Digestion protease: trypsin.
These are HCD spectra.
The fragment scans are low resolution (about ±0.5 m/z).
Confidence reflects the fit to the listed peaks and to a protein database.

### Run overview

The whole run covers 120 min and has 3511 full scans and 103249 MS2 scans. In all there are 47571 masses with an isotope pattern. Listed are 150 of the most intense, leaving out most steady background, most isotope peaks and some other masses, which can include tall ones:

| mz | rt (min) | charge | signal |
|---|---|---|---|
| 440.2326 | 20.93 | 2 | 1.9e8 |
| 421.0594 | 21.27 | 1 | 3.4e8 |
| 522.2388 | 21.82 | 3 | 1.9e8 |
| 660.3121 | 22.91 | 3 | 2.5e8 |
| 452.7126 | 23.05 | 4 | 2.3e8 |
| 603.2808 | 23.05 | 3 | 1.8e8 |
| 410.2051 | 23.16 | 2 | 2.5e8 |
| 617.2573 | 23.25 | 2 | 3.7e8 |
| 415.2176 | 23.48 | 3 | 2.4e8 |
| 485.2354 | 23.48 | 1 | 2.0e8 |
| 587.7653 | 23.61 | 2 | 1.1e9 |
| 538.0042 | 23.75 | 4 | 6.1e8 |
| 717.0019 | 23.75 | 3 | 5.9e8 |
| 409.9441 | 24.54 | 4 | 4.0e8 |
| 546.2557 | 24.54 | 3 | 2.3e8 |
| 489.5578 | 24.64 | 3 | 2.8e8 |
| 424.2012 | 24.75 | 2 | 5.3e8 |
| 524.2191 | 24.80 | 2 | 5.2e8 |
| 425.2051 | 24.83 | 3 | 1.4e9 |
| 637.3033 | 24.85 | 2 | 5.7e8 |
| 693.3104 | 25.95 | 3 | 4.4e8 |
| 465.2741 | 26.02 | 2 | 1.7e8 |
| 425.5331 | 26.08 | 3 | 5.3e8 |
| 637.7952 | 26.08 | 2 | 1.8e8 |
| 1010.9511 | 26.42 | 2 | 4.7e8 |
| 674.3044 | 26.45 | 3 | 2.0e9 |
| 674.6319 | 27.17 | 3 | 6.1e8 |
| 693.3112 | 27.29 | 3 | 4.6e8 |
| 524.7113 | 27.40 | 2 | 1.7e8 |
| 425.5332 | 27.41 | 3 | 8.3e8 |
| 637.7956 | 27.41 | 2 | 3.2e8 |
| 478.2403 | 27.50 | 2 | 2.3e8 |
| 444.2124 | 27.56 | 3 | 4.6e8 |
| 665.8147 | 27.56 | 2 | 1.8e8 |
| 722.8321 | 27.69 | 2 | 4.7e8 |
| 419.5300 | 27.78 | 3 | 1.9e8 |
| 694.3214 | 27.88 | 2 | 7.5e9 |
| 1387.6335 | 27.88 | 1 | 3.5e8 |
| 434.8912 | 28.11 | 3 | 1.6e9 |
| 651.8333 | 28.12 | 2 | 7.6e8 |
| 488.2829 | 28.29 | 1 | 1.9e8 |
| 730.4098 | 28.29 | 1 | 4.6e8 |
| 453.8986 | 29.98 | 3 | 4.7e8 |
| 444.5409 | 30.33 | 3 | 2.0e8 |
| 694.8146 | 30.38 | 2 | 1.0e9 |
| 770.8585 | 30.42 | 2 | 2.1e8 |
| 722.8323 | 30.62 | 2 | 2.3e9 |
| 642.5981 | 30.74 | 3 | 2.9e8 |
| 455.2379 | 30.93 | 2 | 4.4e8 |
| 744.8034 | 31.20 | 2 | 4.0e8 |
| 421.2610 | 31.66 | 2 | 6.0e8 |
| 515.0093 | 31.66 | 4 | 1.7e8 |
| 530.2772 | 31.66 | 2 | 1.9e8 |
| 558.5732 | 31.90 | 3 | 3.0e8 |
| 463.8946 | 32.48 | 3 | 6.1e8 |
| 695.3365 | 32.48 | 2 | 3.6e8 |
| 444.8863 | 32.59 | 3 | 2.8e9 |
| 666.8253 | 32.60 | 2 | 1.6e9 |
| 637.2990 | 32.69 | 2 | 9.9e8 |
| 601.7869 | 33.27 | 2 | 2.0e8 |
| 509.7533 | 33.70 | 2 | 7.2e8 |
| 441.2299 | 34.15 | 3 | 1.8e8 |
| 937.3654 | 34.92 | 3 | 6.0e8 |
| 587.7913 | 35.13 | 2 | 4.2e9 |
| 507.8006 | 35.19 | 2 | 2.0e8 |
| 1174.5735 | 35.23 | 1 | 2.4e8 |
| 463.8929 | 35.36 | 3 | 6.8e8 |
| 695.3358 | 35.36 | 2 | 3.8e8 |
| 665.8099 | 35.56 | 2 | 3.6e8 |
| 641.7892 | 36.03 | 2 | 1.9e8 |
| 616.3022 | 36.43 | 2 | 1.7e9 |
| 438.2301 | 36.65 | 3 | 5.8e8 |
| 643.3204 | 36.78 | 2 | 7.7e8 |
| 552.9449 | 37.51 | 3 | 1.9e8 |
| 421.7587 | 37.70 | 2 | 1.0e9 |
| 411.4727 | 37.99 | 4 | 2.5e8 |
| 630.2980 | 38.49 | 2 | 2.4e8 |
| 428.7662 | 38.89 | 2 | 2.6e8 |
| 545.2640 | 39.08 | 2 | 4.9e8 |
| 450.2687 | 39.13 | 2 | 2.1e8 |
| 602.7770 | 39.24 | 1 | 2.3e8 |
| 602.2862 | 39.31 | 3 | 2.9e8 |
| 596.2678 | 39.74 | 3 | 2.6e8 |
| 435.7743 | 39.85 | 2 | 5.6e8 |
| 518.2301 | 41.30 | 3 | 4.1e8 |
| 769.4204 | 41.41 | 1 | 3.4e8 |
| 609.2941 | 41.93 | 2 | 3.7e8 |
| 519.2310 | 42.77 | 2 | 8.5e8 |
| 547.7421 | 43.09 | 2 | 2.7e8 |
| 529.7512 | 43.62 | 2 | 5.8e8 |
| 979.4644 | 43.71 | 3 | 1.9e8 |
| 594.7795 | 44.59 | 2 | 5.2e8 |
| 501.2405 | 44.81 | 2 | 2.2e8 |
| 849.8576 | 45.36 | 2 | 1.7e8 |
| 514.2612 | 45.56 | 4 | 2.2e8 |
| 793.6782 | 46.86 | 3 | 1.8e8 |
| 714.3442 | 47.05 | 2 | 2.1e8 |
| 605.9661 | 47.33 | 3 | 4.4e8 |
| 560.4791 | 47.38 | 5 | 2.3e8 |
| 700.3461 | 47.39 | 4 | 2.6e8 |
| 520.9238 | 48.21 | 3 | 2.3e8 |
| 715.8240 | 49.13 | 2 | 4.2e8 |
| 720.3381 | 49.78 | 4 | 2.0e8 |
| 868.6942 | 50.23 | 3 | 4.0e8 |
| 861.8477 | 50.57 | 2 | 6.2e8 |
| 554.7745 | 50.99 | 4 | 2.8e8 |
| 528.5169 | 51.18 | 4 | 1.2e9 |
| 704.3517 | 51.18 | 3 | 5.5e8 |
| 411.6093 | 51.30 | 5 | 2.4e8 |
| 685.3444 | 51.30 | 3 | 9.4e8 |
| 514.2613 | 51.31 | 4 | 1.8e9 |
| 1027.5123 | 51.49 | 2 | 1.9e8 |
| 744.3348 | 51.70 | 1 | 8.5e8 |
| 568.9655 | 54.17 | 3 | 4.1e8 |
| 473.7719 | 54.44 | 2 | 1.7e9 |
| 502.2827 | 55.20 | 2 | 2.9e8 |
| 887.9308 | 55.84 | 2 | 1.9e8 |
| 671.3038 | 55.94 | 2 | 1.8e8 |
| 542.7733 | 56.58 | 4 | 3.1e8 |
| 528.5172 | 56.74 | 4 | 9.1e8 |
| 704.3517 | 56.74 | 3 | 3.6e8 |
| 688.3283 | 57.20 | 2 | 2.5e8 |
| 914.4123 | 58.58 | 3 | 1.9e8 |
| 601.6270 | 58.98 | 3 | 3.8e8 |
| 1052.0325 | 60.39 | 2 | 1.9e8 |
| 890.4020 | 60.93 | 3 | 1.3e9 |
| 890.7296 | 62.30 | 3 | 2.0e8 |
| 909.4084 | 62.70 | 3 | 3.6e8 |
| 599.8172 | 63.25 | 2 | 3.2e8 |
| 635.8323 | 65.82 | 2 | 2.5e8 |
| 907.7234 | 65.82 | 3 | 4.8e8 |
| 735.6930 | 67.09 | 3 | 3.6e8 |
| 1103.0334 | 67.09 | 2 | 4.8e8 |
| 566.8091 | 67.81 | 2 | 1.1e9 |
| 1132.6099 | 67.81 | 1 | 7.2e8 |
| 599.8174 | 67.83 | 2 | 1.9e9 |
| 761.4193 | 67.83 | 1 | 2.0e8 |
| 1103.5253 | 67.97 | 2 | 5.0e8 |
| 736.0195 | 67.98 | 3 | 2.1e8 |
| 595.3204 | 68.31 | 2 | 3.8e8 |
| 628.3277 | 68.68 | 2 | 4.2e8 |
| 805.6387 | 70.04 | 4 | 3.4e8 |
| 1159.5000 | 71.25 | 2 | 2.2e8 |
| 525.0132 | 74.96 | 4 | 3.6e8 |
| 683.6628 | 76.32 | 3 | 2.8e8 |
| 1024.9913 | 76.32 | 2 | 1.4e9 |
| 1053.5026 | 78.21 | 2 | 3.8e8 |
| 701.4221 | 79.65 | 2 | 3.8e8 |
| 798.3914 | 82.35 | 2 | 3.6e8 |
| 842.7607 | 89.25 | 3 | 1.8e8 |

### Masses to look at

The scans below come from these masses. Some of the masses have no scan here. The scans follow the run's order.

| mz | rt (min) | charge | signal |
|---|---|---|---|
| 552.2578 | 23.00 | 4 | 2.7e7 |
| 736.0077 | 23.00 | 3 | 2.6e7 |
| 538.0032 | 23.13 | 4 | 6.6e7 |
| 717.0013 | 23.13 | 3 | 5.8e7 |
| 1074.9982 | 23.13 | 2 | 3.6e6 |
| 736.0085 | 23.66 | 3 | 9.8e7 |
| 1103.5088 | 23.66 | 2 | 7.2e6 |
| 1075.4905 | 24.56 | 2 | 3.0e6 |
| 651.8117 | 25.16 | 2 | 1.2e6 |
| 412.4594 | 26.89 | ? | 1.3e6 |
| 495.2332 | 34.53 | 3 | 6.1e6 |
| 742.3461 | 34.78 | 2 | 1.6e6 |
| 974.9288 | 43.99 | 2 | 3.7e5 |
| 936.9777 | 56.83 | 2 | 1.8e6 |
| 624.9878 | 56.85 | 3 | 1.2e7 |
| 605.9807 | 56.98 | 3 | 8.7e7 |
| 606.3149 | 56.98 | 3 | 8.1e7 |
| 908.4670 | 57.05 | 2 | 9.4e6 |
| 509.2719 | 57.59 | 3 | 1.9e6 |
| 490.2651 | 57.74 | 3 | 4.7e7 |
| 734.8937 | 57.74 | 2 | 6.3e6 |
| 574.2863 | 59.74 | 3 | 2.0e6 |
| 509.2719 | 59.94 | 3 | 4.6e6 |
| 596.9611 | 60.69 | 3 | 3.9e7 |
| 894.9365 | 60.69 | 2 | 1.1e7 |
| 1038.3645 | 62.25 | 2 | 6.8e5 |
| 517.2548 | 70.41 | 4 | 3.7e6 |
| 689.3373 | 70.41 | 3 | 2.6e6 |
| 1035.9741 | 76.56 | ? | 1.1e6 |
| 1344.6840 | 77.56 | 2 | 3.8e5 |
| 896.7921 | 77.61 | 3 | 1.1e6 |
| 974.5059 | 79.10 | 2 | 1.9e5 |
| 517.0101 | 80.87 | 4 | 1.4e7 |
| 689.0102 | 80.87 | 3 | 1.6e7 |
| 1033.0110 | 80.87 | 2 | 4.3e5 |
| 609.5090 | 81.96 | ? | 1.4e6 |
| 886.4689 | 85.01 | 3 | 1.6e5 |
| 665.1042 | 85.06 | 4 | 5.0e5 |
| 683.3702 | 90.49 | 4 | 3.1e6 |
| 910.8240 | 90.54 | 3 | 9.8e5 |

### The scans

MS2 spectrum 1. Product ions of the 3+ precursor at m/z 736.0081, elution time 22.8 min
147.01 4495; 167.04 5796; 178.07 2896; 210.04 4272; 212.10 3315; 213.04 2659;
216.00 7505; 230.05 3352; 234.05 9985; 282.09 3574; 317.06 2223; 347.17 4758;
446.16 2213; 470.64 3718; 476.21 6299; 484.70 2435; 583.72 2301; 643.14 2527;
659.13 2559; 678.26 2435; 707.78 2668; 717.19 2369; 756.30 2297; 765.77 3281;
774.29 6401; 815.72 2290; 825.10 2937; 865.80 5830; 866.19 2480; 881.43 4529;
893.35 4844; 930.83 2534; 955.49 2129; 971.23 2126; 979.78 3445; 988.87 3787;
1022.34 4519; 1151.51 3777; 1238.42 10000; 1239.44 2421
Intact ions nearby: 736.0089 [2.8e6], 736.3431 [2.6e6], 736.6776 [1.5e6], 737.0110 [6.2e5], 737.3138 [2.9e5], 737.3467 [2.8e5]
Putative peptide: KTSQLTDH[Carbamidomethyl]SEETNSDELSK (very likely, 85%) or none of these (long shot, 15%)
What each peak is: y1 147.01, b2 230.05, y2 234.05, b3 317.06, y3 347.17, y4 476.21, b8(2+) 484.70, b10-H2O(2+) 583.72, y6 678.26, b12(2+) or y12-H2O(2+) 707.78, y12(2+) 717.19, b7 or y13(2+) 774.29, y14-H2O(2+) 815.72, y14(2+) 825.10, b15(2+) 865.80, y15(2+) 881.43, y8 893.35, b16(2+) 930.83, y17(2+) 988.87, y9 1022.34, y10 1151.51, y11 1238.42, y11 13C 1239.44

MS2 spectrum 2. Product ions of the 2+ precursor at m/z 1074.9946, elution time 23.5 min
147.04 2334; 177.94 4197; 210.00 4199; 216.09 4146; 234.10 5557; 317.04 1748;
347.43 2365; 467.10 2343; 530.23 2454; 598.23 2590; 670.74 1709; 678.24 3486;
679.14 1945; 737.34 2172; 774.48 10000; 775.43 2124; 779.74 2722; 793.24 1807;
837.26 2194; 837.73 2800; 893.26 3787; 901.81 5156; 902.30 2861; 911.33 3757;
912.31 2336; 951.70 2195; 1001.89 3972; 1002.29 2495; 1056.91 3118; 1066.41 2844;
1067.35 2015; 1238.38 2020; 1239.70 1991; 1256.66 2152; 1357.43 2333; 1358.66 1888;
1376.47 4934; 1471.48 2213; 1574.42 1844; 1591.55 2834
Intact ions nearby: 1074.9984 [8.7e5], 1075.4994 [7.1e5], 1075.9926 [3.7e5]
Against scan 1, this peptide measures about 57.03 Da lighter. Shared peaks include scan 1's b3, y1, y2, y6, y8 and y11. Shifted by that mass, divided by the ion's charge: that scan's b15(2+) to 837.26, b16(2+) to 901.81.
Putative peptide: KTSQLTDHSEETNSDELSK (near certain, 99%)
What each peak is: y1 147.04, y2-H2O 216.09, y2 234.10, b3 317.04, a5 530.23, y6 678.24, y6 13C 679.14, b7 774.48, b7 13C 775.43, b14(2+) 779.74, b15(2+) 837.26, y8 893.26, b16(2+) 901.81, b8 911.33, b8 13C 912.31, b18(2+) or y18-H2O(2+) 1001.89, y11 1238.38, b11 1256.66, b12 or y12-H2O 1357.43, b13 1471.48, y14 1591.55

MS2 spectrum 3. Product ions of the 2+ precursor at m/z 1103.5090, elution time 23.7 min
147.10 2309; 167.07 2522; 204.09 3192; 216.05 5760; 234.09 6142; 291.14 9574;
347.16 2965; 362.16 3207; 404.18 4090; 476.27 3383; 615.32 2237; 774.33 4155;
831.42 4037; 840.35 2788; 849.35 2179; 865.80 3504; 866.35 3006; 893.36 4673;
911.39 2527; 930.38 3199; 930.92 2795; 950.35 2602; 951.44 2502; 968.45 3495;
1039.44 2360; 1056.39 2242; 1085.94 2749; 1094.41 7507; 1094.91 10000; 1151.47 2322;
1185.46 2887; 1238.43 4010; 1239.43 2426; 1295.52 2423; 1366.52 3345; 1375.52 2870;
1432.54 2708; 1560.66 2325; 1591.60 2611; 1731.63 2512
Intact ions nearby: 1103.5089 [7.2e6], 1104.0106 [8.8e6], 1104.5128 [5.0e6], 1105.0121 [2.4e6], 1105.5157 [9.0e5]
Putative peptide: none found

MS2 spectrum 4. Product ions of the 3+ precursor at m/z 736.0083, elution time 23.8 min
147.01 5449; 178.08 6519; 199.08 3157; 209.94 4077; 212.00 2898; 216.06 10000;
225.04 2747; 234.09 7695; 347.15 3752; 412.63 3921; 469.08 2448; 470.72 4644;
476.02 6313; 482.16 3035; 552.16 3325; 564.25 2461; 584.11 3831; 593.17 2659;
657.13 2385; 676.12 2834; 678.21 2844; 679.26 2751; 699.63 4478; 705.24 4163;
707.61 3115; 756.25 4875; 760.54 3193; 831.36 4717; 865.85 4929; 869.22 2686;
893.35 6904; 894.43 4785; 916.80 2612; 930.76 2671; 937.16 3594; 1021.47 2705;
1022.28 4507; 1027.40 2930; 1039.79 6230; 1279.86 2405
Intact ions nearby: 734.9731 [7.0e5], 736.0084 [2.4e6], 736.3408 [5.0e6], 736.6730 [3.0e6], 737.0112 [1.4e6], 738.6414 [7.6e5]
Putative peptide: [Carbamidomethyl]-KTSQLTDHSEETNSDELSK (long shot, 30%) or KTSQLTD[Carbamidomethyl]HSEETNSDELSK (long shot, 10%) or KTSQLTDH[Carbamidomethyl]SEETNSDELSK (long shot, 10%) or none of these (toss-up, 50%)
What each peak is under the best match: y1 147.01, y2 234.09, y3 347.15, b10(2+) 593.17, b11(2+) 657.13, y6 678.21, b12(2+) 707.61, b7 831.36, b15(2+) 865.85, y8 893.35, y8 13C 894.43, y16(2+) 916.80, b16(2+) 930.76, b18-H2O(2+) 1021.47, y9 1022.28, a9 1027.40

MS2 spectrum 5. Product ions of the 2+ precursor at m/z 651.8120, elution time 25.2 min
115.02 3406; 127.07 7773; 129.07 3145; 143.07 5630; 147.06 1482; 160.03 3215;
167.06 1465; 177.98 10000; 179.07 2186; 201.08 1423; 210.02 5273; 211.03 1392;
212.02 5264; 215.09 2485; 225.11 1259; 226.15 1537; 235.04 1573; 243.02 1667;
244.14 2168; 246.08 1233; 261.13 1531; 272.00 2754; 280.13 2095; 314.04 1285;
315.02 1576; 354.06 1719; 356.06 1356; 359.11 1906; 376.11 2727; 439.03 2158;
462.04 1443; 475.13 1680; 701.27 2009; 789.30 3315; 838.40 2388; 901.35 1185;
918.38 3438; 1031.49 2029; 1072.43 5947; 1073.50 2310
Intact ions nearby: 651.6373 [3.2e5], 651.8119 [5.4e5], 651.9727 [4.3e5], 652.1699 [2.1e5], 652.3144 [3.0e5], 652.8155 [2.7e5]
Putative peptide: AAELEGEQVDNK (near certain, 99%)
What each peak is: a2 115.02, y1-H2O 129.07, b2 143.07, y1 147.06, y2-H2O 243.02, a3 or y2-NH3 244.14, y2 261.13, b3 272.00, y3-NH3 359.11, y3 376.11, y4 475.13, y7 789.30, y8-NH3 901.35, y8 918.38, y9 1031.49

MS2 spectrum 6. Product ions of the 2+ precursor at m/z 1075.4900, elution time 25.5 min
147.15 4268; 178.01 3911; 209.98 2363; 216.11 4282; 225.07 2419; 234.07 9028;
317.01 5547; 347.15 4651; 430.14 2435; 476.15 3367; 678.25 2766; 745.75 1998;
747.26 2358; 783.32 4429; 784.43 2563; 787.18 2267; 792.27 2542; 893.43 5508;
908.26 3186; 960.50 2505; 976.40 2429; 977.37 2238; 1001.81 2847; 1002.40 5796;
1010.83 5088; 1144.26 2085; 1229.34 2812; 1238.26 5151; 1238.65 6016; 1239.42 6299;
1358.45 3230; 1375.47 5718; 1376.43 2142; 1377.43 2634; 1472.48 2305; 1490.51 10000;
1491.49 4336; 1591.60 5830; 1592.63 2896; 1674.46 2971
Relative to scan 2, the neutral mass is about 0.99 Da heavier. Shared peaks include that scan's b3, y1, y2, y6, y8, y11 and y14.
Putative peptide: KTSQ[Deamidated]LTDHSEETNSDELSK (likely, 65%) or KTSQLTDHSEETNSDELSK as its M+1 isotope (long shot, 10%) or none of these (long shot, 25%)
What each peak is under the best match: y1 147.15, y2 234.07, b3 317.01, y3 347.15, y4 476.15, y6 678.25, y13(2+) 745.75, a7 747.26, y14-H2O(2+) 787.18, y7 792.27, y8 893.43, b18(2+) or y18-H2O(2+) 1002.40, y11 1238.65, b11-H2O 1239.42, b12 1358.45, y12 1375.47, y12 13C 1376.43, b13 1472.48, y13 1490.51, y13 13C 1491.49, y14 1591.60, y14 13C 1592.63, b15 1674.46

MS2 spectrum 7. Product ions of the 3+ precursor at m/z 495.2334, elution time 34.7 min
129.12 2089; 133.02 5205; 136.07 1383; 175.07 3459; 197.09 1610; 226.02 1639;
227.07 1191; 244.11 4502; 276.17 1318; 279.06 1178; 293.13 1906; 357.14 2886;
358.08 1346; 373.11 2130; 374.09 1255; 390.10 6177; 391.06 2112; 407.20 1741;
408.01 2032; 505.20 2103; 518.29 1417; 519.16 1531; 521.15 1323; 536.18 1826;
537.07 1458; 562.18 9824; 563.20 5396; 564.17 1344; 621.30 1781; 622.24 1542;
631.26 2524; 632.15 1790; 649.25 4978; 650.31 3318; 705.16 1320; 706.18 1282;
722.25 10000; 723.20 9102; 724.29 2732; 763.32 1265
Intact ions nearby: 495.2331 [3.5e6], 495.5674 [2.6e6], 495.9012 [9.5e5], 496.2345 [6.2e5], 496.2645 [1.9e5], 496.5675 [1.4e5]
Putative peptide: KDYELLC[Carbamidomethyl]GDNTR (near certain, 99%)
What each peak is: immonium Y 136.07, y1 175.07, b2-H2O 226.02, b2 244.11, y2 276.17, y3 390.10, y3 13C 391.06, b3 407.20, y4 505.20, b4-NH3 519.16, b4 536.18, y5 562.18, b5-H2O 631.26, b5 649.25, y6 722.25

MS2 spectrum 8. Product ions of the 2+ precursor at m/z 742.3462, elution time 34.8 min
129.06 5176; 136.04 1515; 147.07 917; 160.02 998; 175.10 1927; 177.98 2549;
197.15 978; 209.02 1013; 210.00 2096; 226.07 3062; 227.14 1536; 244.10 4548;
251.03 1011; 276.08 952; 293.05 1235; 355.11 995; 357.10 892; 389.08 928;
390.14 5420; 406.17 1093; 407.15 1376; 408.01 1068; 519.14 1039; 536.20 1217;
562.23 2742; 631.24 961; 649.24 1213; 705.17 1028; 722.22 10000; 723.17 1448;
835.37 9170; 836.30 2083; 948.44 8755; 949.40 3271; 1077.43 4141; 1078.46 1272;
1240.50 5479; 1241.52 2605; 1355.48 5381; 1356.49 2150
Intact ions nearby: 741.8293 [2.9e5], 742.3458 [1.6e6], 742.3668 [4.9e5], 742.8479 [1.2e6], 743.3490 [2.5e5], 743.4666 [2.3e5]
Same neutral mass as scan 7, at another charge and at about the same time. The peaks in common include scan 7's b3, b4, b5, y1, y2, y3, y5 and y6.
Putative peptide: KDYELLC[Carbamidomethyl]GDNTR (near certain, 99%)
What each peak is: immonium Y 136.04, y1 175.10, b2-H2O 226.07, b2 244.10, y2 276.08, b3-H2O 389.08, y3 390.14, b3 407.15, b4-NH3 519.14, b4 536.20, y5 562.23, b5-H2O 631.24, b5 649.24, y6-NH3 705.17, y6 722.22, y6 13C 723.17, y7 835.37, y7 13C 836.30, y8 948.44, y8 13C 949.40, y9 1077.43, y9 13C 1078.46, y10 1240.50, y10 13C 1241.52, y11 1355.48, y11 13C 1356.49

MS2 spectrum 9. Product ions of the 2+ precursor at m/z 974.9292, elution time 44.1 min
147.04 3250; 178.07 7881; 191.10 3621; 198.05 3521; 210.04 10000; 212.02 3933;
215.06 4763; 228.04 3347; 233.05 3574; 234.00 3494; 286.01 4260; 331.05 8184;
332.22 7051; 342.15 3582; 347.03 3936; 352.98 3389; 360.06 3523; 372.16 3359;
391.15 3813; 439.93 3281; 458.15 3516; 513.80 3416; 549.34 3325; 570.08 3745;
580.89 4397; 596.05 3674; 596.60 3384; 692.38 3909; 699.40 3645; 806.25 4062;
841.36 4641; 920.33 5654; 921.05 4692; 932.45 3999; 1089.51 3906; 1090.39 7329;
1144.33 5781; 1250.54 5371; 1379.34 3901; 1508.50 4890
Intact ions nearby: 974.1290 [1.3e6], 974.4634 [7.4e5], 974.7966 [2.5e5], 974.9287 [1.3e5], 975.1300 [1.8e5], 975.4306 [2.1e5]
Putative peptide: ELQAEEC[Carbamidomethyl]GILNGC[Carbamidomethyl]ENGR (toss-up, 60%) or none of these (toss-up, 40%)
What each peak is: a2 215.06, y6 692.38, y7 806.25, y10 1089.51

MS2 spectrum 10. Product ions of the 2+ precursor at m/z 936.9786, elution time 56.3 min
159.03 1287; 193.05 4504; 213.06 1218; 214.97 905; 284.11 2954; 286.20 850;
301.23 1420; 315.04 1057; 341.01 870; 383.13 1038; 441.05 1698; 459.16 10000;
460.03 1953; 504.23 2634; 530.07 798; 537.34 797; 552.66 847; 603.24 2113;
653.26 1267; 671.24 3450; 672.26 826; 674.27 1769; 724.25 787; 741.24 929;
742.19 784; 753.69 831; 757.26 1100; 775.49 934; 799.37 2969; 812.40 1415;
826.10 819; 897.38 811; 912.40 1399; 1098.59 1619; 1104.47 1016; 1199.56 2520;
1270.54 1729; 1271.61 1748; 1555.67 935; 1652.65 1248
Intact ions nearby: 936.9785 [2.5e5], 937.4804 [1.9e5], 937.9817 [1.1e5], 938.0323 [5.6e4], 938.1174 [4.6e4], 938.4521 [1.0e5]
Putative peptide: [Carbamidomethyl]-YPDAVATWLKPDPSQK (very likely, 85%) or none of these (long shot, 15%)
What each peak is: immonium W 159.03, a1 193.05, y4 459.16, y4 13C 460.03, b4 504.23, b5 603.24, y6-H2O 653.26, y6 671.24, y6 13C 672.26, b6 674.27, b7-H2O 757.26, y7 799.37, y8 912.40, y9 1098.59, y10 1199.56, y11 1270.54, a11 1271.61, y14 1555.67, y15 1652.65

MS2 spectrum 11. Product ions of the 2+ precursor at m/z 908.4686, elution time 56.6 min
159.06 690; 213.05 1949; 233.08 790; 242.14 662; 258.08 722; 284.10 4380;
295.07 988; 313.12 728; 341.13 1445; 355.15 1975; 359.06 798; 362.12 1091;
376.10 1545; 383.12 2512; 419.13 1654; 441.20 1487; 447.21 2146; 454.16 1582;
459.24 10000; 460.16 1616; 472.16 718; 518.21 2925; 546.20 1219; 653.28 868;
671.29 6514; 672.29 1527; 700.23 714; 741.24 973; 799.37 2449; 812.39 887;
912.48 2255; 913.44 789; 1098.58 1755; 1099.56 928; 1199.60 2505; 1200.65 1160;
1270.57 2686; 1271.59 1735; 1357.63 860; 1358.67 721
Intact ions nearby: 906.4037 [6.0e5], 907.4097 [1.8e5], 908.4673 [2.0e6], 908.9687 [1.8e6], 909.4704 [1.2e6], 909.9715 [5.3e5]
Relative to scan 10, the neutral mass is about 57.02 Da lighter. The peaks in common include that scan's y4, y6, y7, y8, y9, y10 and y11. Shifted by that mass: that scan's b4 to 447.21, b5 to 546.20.
Putative peptide: YPDAVATWLKPDPSQK (near certain, 99%)
What each peak is: immonium W 159.06, a2 233.08, y2-NH3 258.08, b3-NH3 359.06, y3 362.12, b3 376.10, a4 419.13, y4-H2O 441.20, b4 447.21, y4 459.24, y4 13C 460.16, a5 518.21, b5 546.20, y6-H2O 653.28, y6 671.29, y6 13C 672.29, b7-H2O 700.23, y7 799.37, y8 912.48, y8 13C 913.44, y9 1098.58, y9 13C 1099.56, y10 1199.60, y10 13C 1200.65, y11 1270.57, y11 13C 1271.59, b12 1357.63, b12 13C 1358.67

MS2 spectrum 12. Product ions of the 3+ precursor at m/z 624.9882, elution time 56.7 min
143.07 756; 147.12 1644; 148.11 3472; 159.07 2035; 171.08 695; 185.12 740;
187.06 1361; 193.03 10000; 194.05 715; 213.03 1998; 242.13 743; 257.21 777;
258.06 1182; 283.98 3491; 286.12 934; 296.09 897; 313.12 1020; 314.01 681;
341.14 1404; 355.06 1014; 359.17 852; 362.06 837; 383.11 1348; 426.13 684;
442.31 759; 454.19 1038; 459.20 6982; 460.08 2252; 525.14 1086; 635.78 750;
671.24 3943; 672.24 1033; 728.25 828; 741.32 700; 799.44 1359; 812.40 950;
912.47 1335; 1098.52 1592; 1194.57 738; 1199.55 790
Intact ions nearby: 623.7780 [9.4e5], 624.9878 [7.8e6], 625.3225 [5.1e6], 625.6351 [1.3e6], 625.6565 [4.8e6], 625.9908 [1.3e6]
The same neutral mass as scan 10, at another charge and at about the same time. Recurring here: that scan's y4, y6, y7, y8, y9 and y10.
Putative peptide: [Carbamidomethyl]-YPDAVATWLKPDPSQK (likely, 70%) or none of these (long shot, 30%)
What each peak is: y1 147.12, immonium W 159.07, a1 193.03, y2-H2O 257.21, y2-NH3 258.06, y3 362.06, y4-NH3 442.31, y4 459.20, y4 13C 460.08, y11(2+) 635.78, y6 671.24, y6 13C 672.24, y7 799.44, y8 912.47, y9 1098.52, y10 1199.55

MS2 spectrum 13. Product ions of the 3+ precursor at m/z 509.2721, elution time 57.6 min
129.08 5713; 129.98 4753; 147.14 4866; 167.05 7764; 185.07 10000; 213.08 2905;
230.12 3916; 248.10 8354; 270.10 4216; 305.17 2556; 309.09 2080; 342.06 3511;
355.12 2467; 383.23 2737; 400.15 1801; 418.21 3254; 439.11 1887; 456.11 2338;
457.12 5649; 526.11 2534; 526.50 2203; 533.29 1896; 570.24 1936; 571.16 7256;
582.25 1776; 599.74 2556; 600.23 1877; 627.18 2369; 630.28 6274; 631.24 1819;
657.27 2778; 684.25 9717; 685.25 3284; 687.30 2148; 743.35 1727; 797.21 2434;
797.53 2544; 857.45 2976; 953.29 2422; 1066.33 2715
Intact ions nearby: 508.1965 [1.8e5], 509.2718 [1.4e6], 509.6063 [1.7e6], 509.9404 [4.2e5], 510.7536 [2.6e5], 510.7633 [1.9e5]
Putative peptide: VLDFH[Carbamidomethyl]NLPDGITK (likely, 75%) or [Carbamidomethyl]-VLDFHNLPDGITK (long shot, 10%) or none of these (long shot, 15%)
What each peak is under the best match: y1-H2O 129.08, y1 147.14, a2 185.07, b2 213.08, y2-H2O 230.12, y2 248.10, b6-H2O(2+) 383.23, y4-H2O or y10(3+) 400.15, y4 418.21, y9(2+) 526.11, y5 533.29, y10(2+) 599.74, y6 630.28, y6 13C 631.24, y11(2+) 657.27, y7 743.35, y8 857.45

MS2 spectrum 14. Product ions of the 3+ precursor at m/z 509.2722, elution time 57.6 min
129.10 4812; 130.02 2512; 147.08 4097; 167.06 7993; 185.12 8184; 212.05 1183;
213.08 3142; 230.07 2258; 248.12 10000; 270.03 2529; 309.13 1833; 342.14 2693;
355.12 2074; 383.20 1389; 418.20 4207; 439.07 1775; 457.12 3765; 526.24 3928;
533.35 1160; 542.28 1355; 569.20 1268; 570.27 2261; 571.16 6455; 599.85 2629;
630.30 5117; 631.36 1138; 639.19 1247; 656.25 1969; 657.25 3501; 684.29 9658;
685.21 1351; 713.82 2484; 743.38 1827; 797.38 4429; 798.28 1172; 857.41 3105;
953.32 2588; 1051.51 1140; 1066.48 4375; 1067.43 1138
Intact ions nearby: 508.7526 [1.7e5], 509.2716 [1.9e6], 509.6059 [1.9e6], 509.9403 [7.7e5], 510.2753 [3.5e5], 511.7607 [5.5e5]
Putative peptide: VLDFH[Carbamidomethyl]NLPDGITK (very likely, 90%)
What each peak is: y1-H2O 129.10, y1 147.08, a2 185.12, b2 213.08, y2-H2O 230.07, y2 248.12, b6-H2O(2+) 383.20, y4 418.20, y9(2+) 526.24, y5 533.35, y10(2+) 599.85, y6 630.30, y6 13C 631.36, y11(2+) 657.25, y12(2+) 713.82, y7 743.38, y8 857.41, y9 1051.51

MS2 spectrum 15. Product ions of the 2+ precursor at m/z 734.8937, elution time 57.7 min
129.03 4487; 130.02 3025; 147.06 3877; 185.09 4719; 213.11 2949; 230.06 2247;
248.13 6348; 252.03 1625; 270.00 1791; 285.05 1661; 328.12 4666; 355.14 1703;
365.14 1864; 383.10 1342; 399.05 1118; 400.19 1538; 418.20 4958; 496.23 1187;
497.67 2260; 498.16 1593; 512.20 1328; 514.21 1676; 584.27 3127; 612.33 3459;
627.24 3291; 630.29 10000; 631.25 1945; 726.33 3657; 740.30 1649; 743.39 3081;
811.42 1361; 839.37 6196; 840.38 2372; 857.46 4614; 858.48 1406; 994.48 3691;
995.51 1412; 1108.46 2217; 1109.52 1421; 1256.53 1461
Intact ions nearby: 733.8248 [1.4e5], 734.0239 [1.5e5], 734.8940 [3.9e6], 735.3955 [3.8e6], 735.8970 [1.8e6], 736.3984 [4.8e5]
Relative to scan 14, this peptide measures about 57.02 Da lighter. The peaks in common include that scan's b2, y1, y2, y4, y6, y7 and y8. Shifted by that mass, divided by the ion's charge: that scan's y9 to 994.48, y9(2+) to 497.67.
Putative peptide: VLDFHNLPDGITK (near certain, 99%)
What each peak is: y1-H2O 129.03, y1 147.06, a2 185.09, b2 213.11, y2-H2O 230.06, y2 248.13, b3 328.12, y4-H2O 400.19, y4 418.20, y9(2+) 497.67, a5 584.27, b5 612.33, y6 630.29, y6 13C 631.25, y7 743.39, a7 811.42, b7 839.37, y8 857.46, y8 13C 858.48, y9 994.48, y9 13C 995.51, b10 1108.46, b10 13C 1109.52, y11 1256.53

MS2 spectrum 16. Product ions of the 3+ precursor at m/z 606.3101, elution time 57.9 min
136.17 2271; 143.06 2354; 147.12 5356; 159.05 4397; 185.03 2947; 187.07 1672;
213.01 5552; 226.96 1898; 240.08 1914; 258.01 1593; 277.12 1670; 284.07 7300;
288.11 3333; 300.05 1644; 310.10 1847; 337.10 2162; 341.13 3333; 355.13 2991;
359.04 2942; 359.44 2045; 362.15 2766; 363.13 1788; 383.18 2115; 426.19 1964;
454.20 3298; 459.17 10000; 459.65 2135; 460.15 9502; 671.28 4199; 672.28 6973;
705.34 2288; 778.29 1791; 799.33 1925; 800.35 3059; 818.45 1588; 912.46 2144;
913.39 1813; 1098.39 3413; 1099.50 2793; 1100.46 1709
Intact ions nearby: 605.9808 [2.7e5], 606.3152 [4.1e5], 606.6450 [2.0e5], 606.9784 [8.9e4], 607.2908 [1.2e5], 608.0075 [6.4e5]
Putative peptide: YPDAVATWLKPDPSQ[Deamidated]K (likely, 70%) or YPDAVATWLKPDPSQK as its M+1 isotope (long shot, 10%) or none of these (long shot, 20%)
What each peak is under the best match: y1 147.12, immonium W 159.05, y2-H2O 258.01, y5(2+) 288.11, y6(2+) 337.10, y3 363.13, y4 460.15, y6 672.28, y7 800.35, y15-H2O(2+) 818.45

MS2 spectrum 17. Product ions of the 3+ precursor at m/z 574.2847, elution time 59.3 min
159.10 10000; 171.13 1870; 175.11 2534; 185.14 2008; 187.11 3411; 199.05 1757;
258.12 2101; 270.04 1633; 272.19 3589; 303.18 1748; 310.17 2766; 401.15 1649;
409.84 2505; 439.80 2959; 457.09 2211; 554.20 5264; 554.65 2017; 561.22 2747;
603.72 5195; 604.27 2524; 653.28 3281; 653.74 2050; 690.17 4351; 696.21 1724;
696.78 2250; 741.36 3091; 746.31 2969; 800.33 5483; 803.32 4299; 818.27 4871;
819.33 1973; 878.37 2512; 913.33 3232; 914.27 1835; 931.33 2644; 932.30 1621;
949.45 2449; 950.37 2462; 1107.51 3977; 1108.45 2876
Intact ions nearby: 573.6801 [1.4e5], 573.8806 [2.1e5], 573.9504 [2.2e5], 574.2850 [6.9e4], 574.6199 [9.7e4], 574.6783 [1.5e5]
Putative peptide: VLGVEGGSAFLEC[Carbamidomethyl]EPR as its M+1 isotope (near certain, 99%)
What each peak is: y1 175.11, a2 185.14, b3 270.04, y2 272.19, y3 401.15, y9(2+) 554.65, y4 561.22, y5 690.17, y6 803.32, y7 950.37

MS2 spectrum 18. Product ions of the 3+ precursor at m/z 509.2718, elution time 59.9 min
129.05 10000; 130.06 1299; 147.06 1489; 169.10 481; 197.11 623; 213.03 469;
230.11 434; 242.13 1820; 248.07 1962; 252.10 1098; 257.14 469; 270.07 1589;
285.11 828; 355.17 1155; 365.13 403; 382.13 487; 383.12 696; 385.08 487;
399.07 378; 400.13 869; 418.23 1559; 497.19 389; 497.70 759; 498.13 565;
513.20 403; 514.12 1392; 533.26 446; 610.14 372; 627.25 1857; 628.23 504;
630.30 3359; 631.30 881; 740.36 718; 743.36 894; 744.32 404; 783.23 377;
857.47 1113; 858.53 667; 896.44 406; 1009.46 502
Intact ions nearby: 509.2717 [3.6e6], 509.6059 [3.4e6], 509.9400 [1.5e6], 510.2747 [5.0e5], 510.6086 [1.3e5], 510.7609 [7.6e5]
Same precursor as scan 14, but 2 min later. A modification may sit on another residue here, which would move the fragments between the two sites. Recurring here: that scan's y1, y2, y4, y5, y6, y7 and y8.
Putative peptide: [Carbamidomethyl]-VLDFHNLPDGITK (likely, 65%) or none of these (long shot, 35%)
What each peak is: a1 or y1-H2O 129.05, y1 147.06, y2-H2O 230.11, a2 242.13, y2 248.07, b2-H2O 252.10, b2 270.07, b6-H2O(2+) 383.12, b3 385.08, y4-H2O 400.13, y4 418.23, b8(2+) 497.19, y5 533.26, y6 630.30, y6 13C 631.30, y7 743.36, y7 13C 744.32, b6 783.23, y8 857.47, y8 13C 858.53, b7 896.44

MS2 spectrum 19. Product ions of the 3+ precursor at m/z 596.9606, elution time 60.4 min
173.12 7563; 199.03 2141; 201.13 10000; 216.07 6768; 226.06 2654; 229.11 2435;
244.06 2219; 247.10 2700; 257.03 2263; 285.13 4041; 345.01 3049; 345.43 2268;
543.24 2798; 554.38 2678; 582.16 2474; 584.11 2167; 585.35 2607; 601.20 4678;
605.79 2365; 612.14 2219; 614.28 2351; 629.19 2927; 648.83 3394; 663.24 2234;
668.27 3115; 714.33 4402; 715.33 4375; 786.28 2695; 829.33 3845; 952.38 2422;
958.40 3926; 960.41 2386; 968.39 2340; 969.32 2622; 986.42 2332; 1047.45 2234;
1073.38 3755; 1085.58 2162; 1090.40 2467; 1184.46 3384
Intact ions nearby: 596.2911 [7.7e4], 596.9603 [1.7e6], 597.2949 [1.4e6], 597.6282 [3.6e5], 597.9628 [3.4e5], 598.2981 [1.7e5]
Putative peptide: LSQEFHSLEDKLDLD (long shot, 30%) or none of these (likely, 70%)
What each peak is: a2 173.12, b2 201.13, y2-H2O 229.11, y2 247.10, b11-H2O(2+) 648.83, b12(2+) 714.33, b7 829.33, y8 960.41, y9 1047.45, y10 1184.46

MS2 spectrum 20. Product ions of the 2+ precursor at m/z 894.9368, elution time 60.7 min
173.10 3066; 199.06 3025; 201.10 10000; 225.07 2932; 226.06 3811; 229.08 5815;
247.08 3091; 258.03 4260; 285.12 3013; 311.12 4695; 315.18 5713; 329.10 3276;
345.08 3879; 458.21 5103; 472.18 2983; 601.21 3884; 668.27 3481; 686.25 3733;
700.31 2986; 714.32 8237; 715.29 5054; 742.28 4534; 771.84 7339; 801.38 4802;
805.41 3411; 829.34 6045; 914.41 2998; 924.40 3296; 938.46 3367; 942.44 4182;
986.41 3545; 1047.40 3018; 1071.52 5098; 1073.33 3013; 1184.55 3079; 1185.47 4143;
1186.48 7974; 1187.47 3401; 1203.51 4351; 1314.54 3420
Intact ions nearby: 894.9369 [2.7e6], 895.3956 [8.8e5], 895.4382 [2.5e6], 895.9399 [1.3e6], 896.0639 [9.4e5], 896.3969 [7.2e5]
Putative peptide: LSQEFHSLEDKLDLD (near certain, 99%)
What each peak is: a2 173.10, b2 201.10, y2 247.08, b3-H2O 311.12, b3 329.10, b4 458.21, y6-H2O 700.31, a6 or b12(2+) 714.32, b6 742.28, b13(2+) 771.84, b7 829.34, a8 914.41, b8-H2O 924.40, b8 942.44, y9 1047.40, b9 1071.52, y10 1184.55, b10 1186.48, b10 13C 1187.47, b11 1314.54

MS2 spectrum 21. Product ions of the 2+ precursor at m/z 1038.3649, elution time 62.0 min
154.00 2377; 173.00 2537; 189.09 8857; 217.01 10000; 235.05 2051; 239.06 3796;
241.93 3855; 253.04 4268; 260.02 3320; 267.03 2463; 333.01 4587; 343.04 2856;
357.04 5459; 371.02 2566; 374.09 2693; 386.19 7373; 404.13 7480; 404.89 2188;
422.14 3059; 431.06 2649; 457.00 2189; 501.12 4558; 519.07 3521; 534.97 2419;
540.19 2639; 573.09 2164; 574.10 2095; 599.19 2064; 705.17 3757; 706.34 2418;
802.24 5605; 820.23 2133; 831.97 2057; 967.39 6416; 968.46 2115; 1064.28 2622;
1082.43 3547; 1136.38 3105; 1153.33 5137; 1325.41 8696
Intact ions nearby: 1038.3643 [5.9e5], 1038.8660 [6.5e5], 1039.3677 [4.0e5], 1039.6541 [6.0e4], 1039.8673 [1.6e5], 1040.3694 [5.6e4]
Putative peptide: SEDGSDC[Carbamidomethyl]GDADFDWDHTF (near certain, 99%)
What each peak is: a2 189.09, b2 217.01, y2 267.03, b4-H2O 371.02, y3 404.13, y4 519.07, b6-H2O 573.09, y5 705.17, y6 820.23, y7 967.39, y7 13C 968.46, y8-H2O 1064.28, y8 1082.43, y9 1153.33, y11 1325.41

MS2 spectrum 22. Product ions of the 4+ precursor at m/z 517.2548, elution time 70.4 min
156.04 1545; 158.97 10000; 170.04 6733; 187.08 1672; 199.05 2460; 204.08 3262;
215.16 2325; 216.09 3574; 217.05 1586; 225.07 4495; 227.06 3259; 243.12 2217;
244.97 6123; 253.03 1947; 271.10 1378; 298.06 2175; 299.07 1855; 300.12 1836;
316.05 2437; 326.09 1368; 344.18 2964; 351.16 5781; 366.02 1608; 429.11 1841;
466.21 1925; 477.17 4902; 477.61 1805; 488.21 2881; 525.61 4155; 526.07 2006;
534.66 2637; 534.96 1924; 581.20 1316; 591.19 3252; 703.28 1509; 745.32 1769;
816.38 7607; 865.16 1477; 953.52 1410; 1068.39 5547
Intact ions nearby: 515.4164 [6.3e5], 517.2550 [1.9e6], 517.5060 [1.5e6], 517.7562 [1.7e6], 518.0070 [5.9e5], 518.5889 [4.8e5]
Putative peptide: EDVIWELLN[Deamidated]HAQEHFGK (very likely, 95%)
What each peak is: immonium W 158.97, y2-NH3 187.08, y2 204.08, b2-H2O 227.06, b2 244.97, a3 316.05, b3-H2O 326.09, b3 344.18, y3 351.16, y8(2+) 477.17, y4 488.21, y9(2+) 534.66, y10(2+) 591.19, y12-H2O(2+) 703.28, y6 745.32, y7 816.38, y8 953.52, y9 1068.39

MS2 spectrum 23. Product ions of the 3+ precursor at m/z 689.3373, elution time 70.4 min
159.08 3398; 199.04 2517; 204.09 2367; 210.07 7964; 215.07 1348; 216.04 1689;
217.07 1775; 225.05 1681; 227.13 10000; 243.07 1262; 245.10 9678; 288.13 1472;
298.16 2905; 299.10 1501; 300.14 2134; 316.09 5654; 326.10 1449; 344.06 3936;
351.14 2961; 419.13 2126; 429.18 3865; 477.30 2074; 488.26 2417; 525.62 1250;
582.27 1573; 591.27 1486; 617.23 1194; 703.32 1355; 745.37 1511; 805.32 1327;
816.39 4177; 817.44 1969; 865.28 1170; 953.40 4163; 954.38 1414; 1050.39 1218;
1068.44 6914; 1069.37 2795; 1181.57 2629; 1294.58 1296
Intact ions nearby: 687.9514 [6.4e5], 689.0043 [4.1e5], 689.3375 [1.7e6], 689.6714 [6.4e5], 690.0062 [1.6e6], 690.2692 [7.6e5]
Same neutral mass as scan 22, in a different charge state and at about the same time. The peaks in common include scan 22's y3, y4, y6, y7, y8, y8(2+), y9 and y10(2+).
Putative peptide: EDVIWELLN[Deamidated]HAQEHFGK (near certain, 98%)
What each peak is: immonium W 159.08, y2 204.09, a2 217.07, b2 245.10, a3 316.09, b3-H2O 326.10, b3 344.06, y3 351.14, a4 429.18, y8(2+) 477.30, y4 488.26, y10-H2O(2+) 582.27, y10(2+) 591.27, y5 617.23, y12-H2O(2+) 703.32, y6 745.37, y13(2+) 805.32, y7 816.39, y7 13C 817.44, y8 953.40, y8 13C 954.38, y9-H2O 1050.39, y9 1068.44, y9 13C 1069.37, y10 1181.57, y11 1294.58

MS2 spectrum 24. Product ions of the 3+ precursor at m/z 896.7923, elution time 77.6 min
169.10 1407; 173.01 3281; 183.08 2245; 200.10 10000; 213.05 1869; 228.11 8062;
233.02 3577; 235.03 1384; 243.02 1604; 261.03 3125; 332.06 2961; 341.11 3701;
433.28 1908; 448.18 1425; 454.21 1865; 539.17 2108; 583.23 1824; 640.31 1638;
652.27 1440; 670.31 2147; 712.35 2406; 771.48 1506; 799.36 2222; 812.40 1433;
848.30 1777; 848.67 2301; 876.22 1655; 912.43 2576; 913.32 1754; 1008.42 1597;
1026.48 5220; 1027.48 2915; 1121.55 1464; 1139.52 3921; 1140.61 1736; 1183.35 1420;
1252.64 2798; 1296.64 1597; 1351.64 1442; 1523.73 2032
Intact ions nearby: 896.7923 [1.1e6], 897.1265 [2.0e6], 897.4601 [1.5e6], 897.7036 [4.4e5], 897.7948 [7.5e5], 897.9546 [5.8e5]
Putative peptide: NIILEEGKEILVGDVGQTVDDPYAT (very likely, 90%)
What each peak is: y2-H2O 173.01, a2 200.10, b2 228.11, b3 341.11, b4 454.21, b5 583.23, b6 712.35, b15(2+) 812.40, b9-H2O 1008.42, b9 1026.48, b9 13C 1027.48, b10-H2O 1121.55, b10 1139.52, b10 13C 1140.61, b11 1252.64, b12 1351.64, b14 1523.73

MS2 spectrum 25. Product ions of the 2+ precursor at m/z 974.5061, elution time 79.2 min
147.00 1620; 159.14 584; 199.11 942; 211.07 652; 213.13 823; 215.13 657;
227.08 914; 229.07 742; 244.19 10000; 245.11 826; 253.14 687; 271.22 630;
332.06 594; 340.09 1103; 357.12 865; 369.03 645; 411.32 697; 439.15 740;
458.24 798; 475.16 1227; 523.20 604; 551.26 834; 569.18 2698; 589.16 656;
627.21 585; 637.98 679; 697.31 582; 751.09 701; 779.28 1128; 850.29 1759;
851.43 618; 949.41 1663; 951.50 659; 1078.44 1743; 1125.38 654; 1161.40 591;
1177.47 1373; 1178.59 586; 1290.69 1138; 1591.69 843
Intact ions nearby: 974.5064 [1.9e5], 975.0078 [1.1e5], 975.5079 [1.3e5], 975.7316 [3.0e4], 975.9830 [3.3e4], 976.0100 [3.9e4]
Putative peptide: DHSTQPLAVEVITAELPQ (near certain, 99%)
What each peak is: y1 147.00, y2-NH3 227.08, y2 244.19, b2 253.14, b3 340.09, y3 357.12, b9(2+) 475.16, b5-H2O 551.26, b5 569.18, b11(2+) 589.16, b7 779.28, b8 850.29, b8 13C 851.43, b9 949.41, b10 1078.44, b11 1177.47, b11 13C 1178.59, b12 1290.69, b15 1591.69

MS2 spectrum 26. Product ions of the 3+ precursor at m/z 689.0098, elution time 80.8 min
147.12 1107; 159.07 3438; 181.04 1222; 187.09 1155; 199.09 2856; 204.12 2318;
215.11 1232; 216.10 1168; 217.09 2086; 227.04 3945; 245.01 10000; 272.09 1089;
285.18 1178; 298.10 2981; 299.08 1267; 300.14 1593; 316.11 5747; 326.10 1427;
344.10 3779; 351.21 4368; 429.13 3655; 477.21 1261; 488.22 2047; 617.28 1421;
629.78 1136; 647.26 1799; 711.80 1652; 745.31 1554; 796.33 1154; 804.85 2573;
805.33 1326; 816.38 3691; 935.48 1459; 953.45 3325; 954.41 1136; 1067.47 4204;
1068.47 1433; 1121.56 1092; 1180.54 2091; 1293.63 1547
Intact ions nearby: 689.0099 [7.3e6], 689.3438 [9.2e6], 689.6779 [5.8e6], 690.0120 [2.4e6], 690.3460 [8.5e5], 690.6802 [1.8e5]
Compared with scan 23, the neutral mass is about 0.98 Da lighter. Recurring here: scan 23's y3, y4, y5, y6, y7, y8, y8(2+) and y13(2+).
Putative peptide: EDVIWELLNHAQEHFGK (near certain, 99%)
What each peak is: y1 147.12, immonium W 159.07, y2-NH3 187.09, y2 204.12, a2 217.09, b2-H2O 227.04, b2 245.01, a3 316.11, b3-H2O 326.10, b3 344.10, y3 351.21, y8(2+) 477.21, y4 488.22, y5 617.28, y11(2+) 647.26, y12(2+) 711.80, y6 745.31, y13-NH3(2+) or y13-H2O(2+) 796.33, y13(2+) 804.85, y7 816.38, y8 953.45, y8 13C 954.41, y9 1067.47, y9 13C 1068.47, y10 1180.54, y11 1293.63

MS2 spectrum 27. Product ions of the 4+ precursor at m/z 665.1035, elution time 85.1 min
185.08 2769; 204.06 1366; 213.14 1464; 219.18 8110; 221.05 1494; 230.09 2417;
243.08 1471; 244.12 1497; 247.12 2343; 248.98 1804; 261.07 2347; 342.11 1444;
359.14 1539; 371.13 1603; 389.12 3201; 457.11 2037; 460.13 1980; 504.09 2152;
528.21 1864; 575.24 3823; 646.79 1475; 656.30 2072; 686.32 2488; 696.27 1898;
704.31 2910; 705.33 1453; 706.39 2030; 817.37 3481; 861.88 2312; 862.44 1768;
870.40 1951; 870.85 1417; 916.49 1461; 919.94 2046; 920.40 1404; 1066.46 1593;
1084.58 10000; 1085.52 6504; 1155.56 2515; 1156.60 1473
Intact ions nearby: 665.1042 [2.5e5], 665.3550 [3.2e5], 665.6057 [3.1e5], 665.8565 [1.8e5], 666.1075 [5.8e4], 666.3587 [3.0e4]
Putative peptide: VFTTQELVQAFTHAPAVLEADKGGK (near certain, 99%)
What each peak is: y2 204.06, a2 219.18, y3-H2O 243.08, b2 247.12, y3 261.07, y4-H2O 371.13, y4 389.12, y5 504.09, y6 575.24, y13(2+) 646.79, y7-H2O 686.32, y7 704.31, y7 13C 705.33, b6 706.39, y8 817.37, b16-H2O(2+) 862.44, y17(2+) 870.40, y9 916.49, y18(2+) 919.94, y11-H2O 1066.46, y11 1084.58, y11 13C 1085.52, y12 or y22(2+) 1155.56

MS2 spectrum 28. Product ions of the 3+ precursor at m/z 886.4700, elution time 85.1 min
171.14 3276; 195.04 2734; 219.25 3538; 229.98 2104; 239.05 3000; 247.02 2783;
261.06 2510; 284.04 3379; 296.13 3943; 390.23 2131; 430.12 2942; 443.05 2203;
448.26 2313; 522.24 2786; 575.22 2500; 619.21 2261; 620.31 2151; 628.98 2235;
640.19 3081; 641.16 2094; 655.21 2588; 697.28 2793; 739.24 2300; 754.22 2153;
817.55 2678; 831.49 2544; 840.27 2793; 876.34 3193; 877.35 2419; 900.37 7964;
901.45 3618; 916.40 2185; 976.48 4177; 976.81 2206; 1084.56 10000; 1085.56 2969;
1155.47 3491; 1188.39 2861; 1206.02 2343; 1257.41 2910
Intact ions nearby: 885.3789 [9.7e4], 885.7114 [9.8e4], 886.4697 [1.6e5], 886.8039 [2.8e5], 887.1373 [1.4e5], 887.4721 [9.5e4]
The same neutral mass as scan 27, in a different charge state and at about the same time. Shared peaks include that scan's b2, y3, y6, y8, y9 and y11.
Putative peptide: VFTTQELVQAFTHAPAVLEADKGGK (very likely, 90%)
What each peak is: y4(2+) 195.04, b2 247.02, y3 261.06, y6 575.22, y14(2+) 697.28, y8 817.55, b8-H2O 900.37, b8-H2O 13C 901.45, y9 916.40, y19(2+) 976.48, y11 1084.56, y11 13C 1085.56, y12 or y22(2+) 1155.47, y23(2+) 1206.02

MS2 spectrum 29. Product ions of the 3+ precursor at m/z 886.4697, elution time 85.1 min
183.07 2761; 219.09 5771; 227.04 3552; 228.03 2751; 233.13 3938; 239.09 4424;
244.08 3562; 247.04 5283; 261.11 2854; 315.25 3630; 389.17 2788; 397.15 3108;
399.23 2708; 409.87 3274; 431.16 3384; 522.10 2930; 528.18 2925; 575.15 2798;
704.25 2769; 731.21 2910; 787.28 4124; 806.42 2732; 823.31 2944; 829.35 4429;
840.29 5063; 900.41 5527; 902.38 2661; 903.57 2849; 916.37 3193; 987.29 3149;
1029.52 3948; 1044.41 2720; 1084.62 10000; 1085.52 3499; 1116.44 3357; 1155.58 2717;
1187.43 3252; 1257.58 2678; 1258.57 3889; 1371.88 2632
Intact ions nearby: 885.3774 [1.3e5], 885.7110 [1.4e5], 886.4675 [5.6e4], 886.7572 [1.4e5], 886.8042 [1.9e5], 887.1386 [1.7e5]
The same precursor as scan 28 and at about the same time. Shared peaks include that scan's b2, y3, y6, y9 and y11.
Putative peptide: VFTTQELVQAFTHAPAVLEADKGGK (very likely, 90%)
What each peak is: a2 219.09, b2 247.04, y3 261.11, y4 389.17, b4-H2O 431.16, y6 575.15, y7 704.25, y21-H2O(3+) 731.21, b14(2+) 787.28, y16(2+) 806.42, b8-H2O 900.41, y9 916.37, y10 987.29, y11 1084.62, y11 13C 1085.52, y12 or y22(2+) 1155.58

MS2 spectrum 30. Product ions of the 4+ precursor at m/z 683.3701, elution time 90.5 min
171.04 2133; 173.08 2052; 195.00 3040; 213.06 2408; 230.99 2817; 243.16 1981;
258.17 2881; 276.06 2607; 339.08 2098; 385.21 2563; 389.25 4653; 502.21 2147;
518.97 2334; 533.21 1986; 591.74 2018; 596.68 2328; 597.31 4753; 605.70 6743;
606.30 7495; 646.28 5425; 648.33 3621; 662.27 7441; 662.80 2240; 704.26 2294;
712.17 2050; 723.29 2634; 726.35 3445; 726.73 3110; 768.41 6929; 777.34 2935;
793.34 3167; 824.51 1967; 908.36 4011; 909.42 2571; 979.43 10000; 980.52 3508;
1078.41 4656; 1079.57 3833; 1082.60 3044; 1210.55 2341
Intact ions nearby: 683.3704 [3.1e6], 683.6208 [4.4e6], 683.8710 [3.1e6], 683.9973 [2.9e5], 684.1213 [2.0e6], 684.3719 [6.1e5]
Putative peptide: KQKPQITEEQLETVVADFSGLLEK (near certain, 99%)
What each peak is: y3(2+) 195.00, y2 276.06, b3 385.21, y3 389.25, y4 502.21, b10(2+) 606.30, y6 646.28, b11(2+) 662.27, y13(2+) 704.26, b6 723.29, b12(2+) 726.73, b13-H2O(2+) 768.41, b13(2+) 777.34, y7 793.34, b7 824.51, y8 908.36, y8 13C 909.42, y9 979.43, y9 13C 980.52, y10 1078.41, y10 13C 1079.57, b9 1082.60, b10 1210.55

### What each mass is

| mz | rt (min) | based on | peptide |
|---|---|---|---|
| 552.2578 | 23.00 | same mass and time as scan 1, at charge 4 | KTSQLTDH[Carbamidomethyl]SEETNSDELSK |
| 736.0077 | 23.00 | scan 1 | KTSQLTDH[Carbamidomethyl]SEETNSDELSK |
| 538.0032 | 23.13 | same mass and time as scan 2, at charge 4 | KTSQLTDHSEETNSDELSK |
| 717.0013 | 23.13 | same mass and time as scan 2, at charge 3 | KTSQLTDHSEETNSDELSK |
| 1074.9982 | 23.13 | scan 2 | KTSQLTDHSEETNSDELSK |
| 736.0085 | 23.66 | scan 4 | [Carbamidomethyl]-KTSQLTDHSEETNSDELSK (only a guess) |
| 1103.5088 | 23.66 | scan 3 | unlabelled |
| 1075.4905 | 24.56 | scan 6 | KTSQ[Deamidated]LTDHSEETNSDELSK (uncertain) |
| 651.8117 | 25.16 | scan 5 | AAELEGEQVDNK |
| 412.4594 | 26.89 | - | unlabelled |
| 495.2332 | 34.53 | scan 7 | KDYELLC[Carbamidomethyl]GDNTR |
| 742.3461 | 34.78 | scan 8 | KDYELLC[Carbamidomethyl]GDNTR |
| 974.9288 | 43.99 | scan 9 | ELQAEEC[Carbamidomethyl]GILNGC[Carbamidomethyl]ENGR (uncertain) |
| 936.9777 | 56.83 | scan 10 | [Carbamidomethyl]-YPDAVATWLKPDPSQK |
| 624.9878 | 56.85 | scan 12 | [Carbamidomethyl]-YPDAVATWLKPDPSQK (uncertain) |
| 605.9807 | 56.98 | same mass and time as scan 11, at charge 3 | YPDAVATWLKPDPSQK |
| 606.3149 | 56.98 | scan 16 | YPDAVATWLKPDPSQ[Deamidated]K (uncertain) |
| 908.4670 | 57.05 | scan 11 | YPDAVATWLKPDPSQK |
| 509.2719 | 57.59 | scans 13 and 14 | VLDFH[Carbamidomethyl]NLPDGITK |
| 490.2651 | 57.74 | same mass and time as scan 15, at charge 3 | VLDFHNLPDGITK |
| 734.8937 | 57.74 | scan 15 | VLDFHNLPDGITK |
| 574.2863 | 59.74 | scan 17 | VLGVEGGSAFLEC[Carbamidomethyl]EPR as its M+1 isotope |
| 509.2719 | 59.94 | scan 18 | [Carbamidomethyl]-VLDFHNLPDGITK (uncertain) |
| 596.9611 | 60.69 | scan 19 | LSQEFHSLEDKLDLD (only a guess) |
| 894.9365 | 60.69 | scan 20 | LSQEFHSLEDKLDLD |
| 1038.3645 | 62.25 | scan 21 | SEDGSDC[Carbamidomethyl]GDADFDWDHTF |
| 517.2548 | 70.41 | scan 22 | EDVIWELLN[Deamidated]HAQEHFGK |
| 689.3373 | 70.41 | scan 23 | EDVIWELLN[Deamidated]HAQEHFGK |
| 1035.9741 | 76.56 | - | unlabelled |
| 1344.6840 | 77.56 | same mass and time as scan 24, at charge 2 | NIILEEGKEILVGDVGQTVDDPYAT |
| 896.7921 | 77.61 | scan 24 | NIILEEGKEILVGDVGQTVDDPYAT |
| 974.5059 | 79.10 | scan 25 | DHSTQPLAVEVITAELPQ |
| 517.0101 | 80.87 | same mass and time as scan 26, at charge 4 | EDVIWELLNHAQEHFGK |
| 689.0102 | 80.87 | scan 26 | EDVIWELLNHAQEHFGK |
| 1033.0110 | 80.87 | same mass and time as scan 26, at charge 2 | EDVIWELLNHAQEHFGK |
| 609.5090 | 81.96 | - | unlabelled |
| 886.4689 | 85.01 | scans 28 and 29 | VFTTQELVQAFTHAPAVLEADKGGK |
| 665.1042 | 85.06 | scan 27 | VFTTQELVQAFTHAPAVLEADKGGK |
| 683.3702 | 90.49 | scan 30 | KQKPQITEEQLETVVADFSGLLEK |
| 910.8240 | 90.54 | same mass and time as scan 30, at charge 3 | KQKPQITEEQLETVVADFSGLLEK |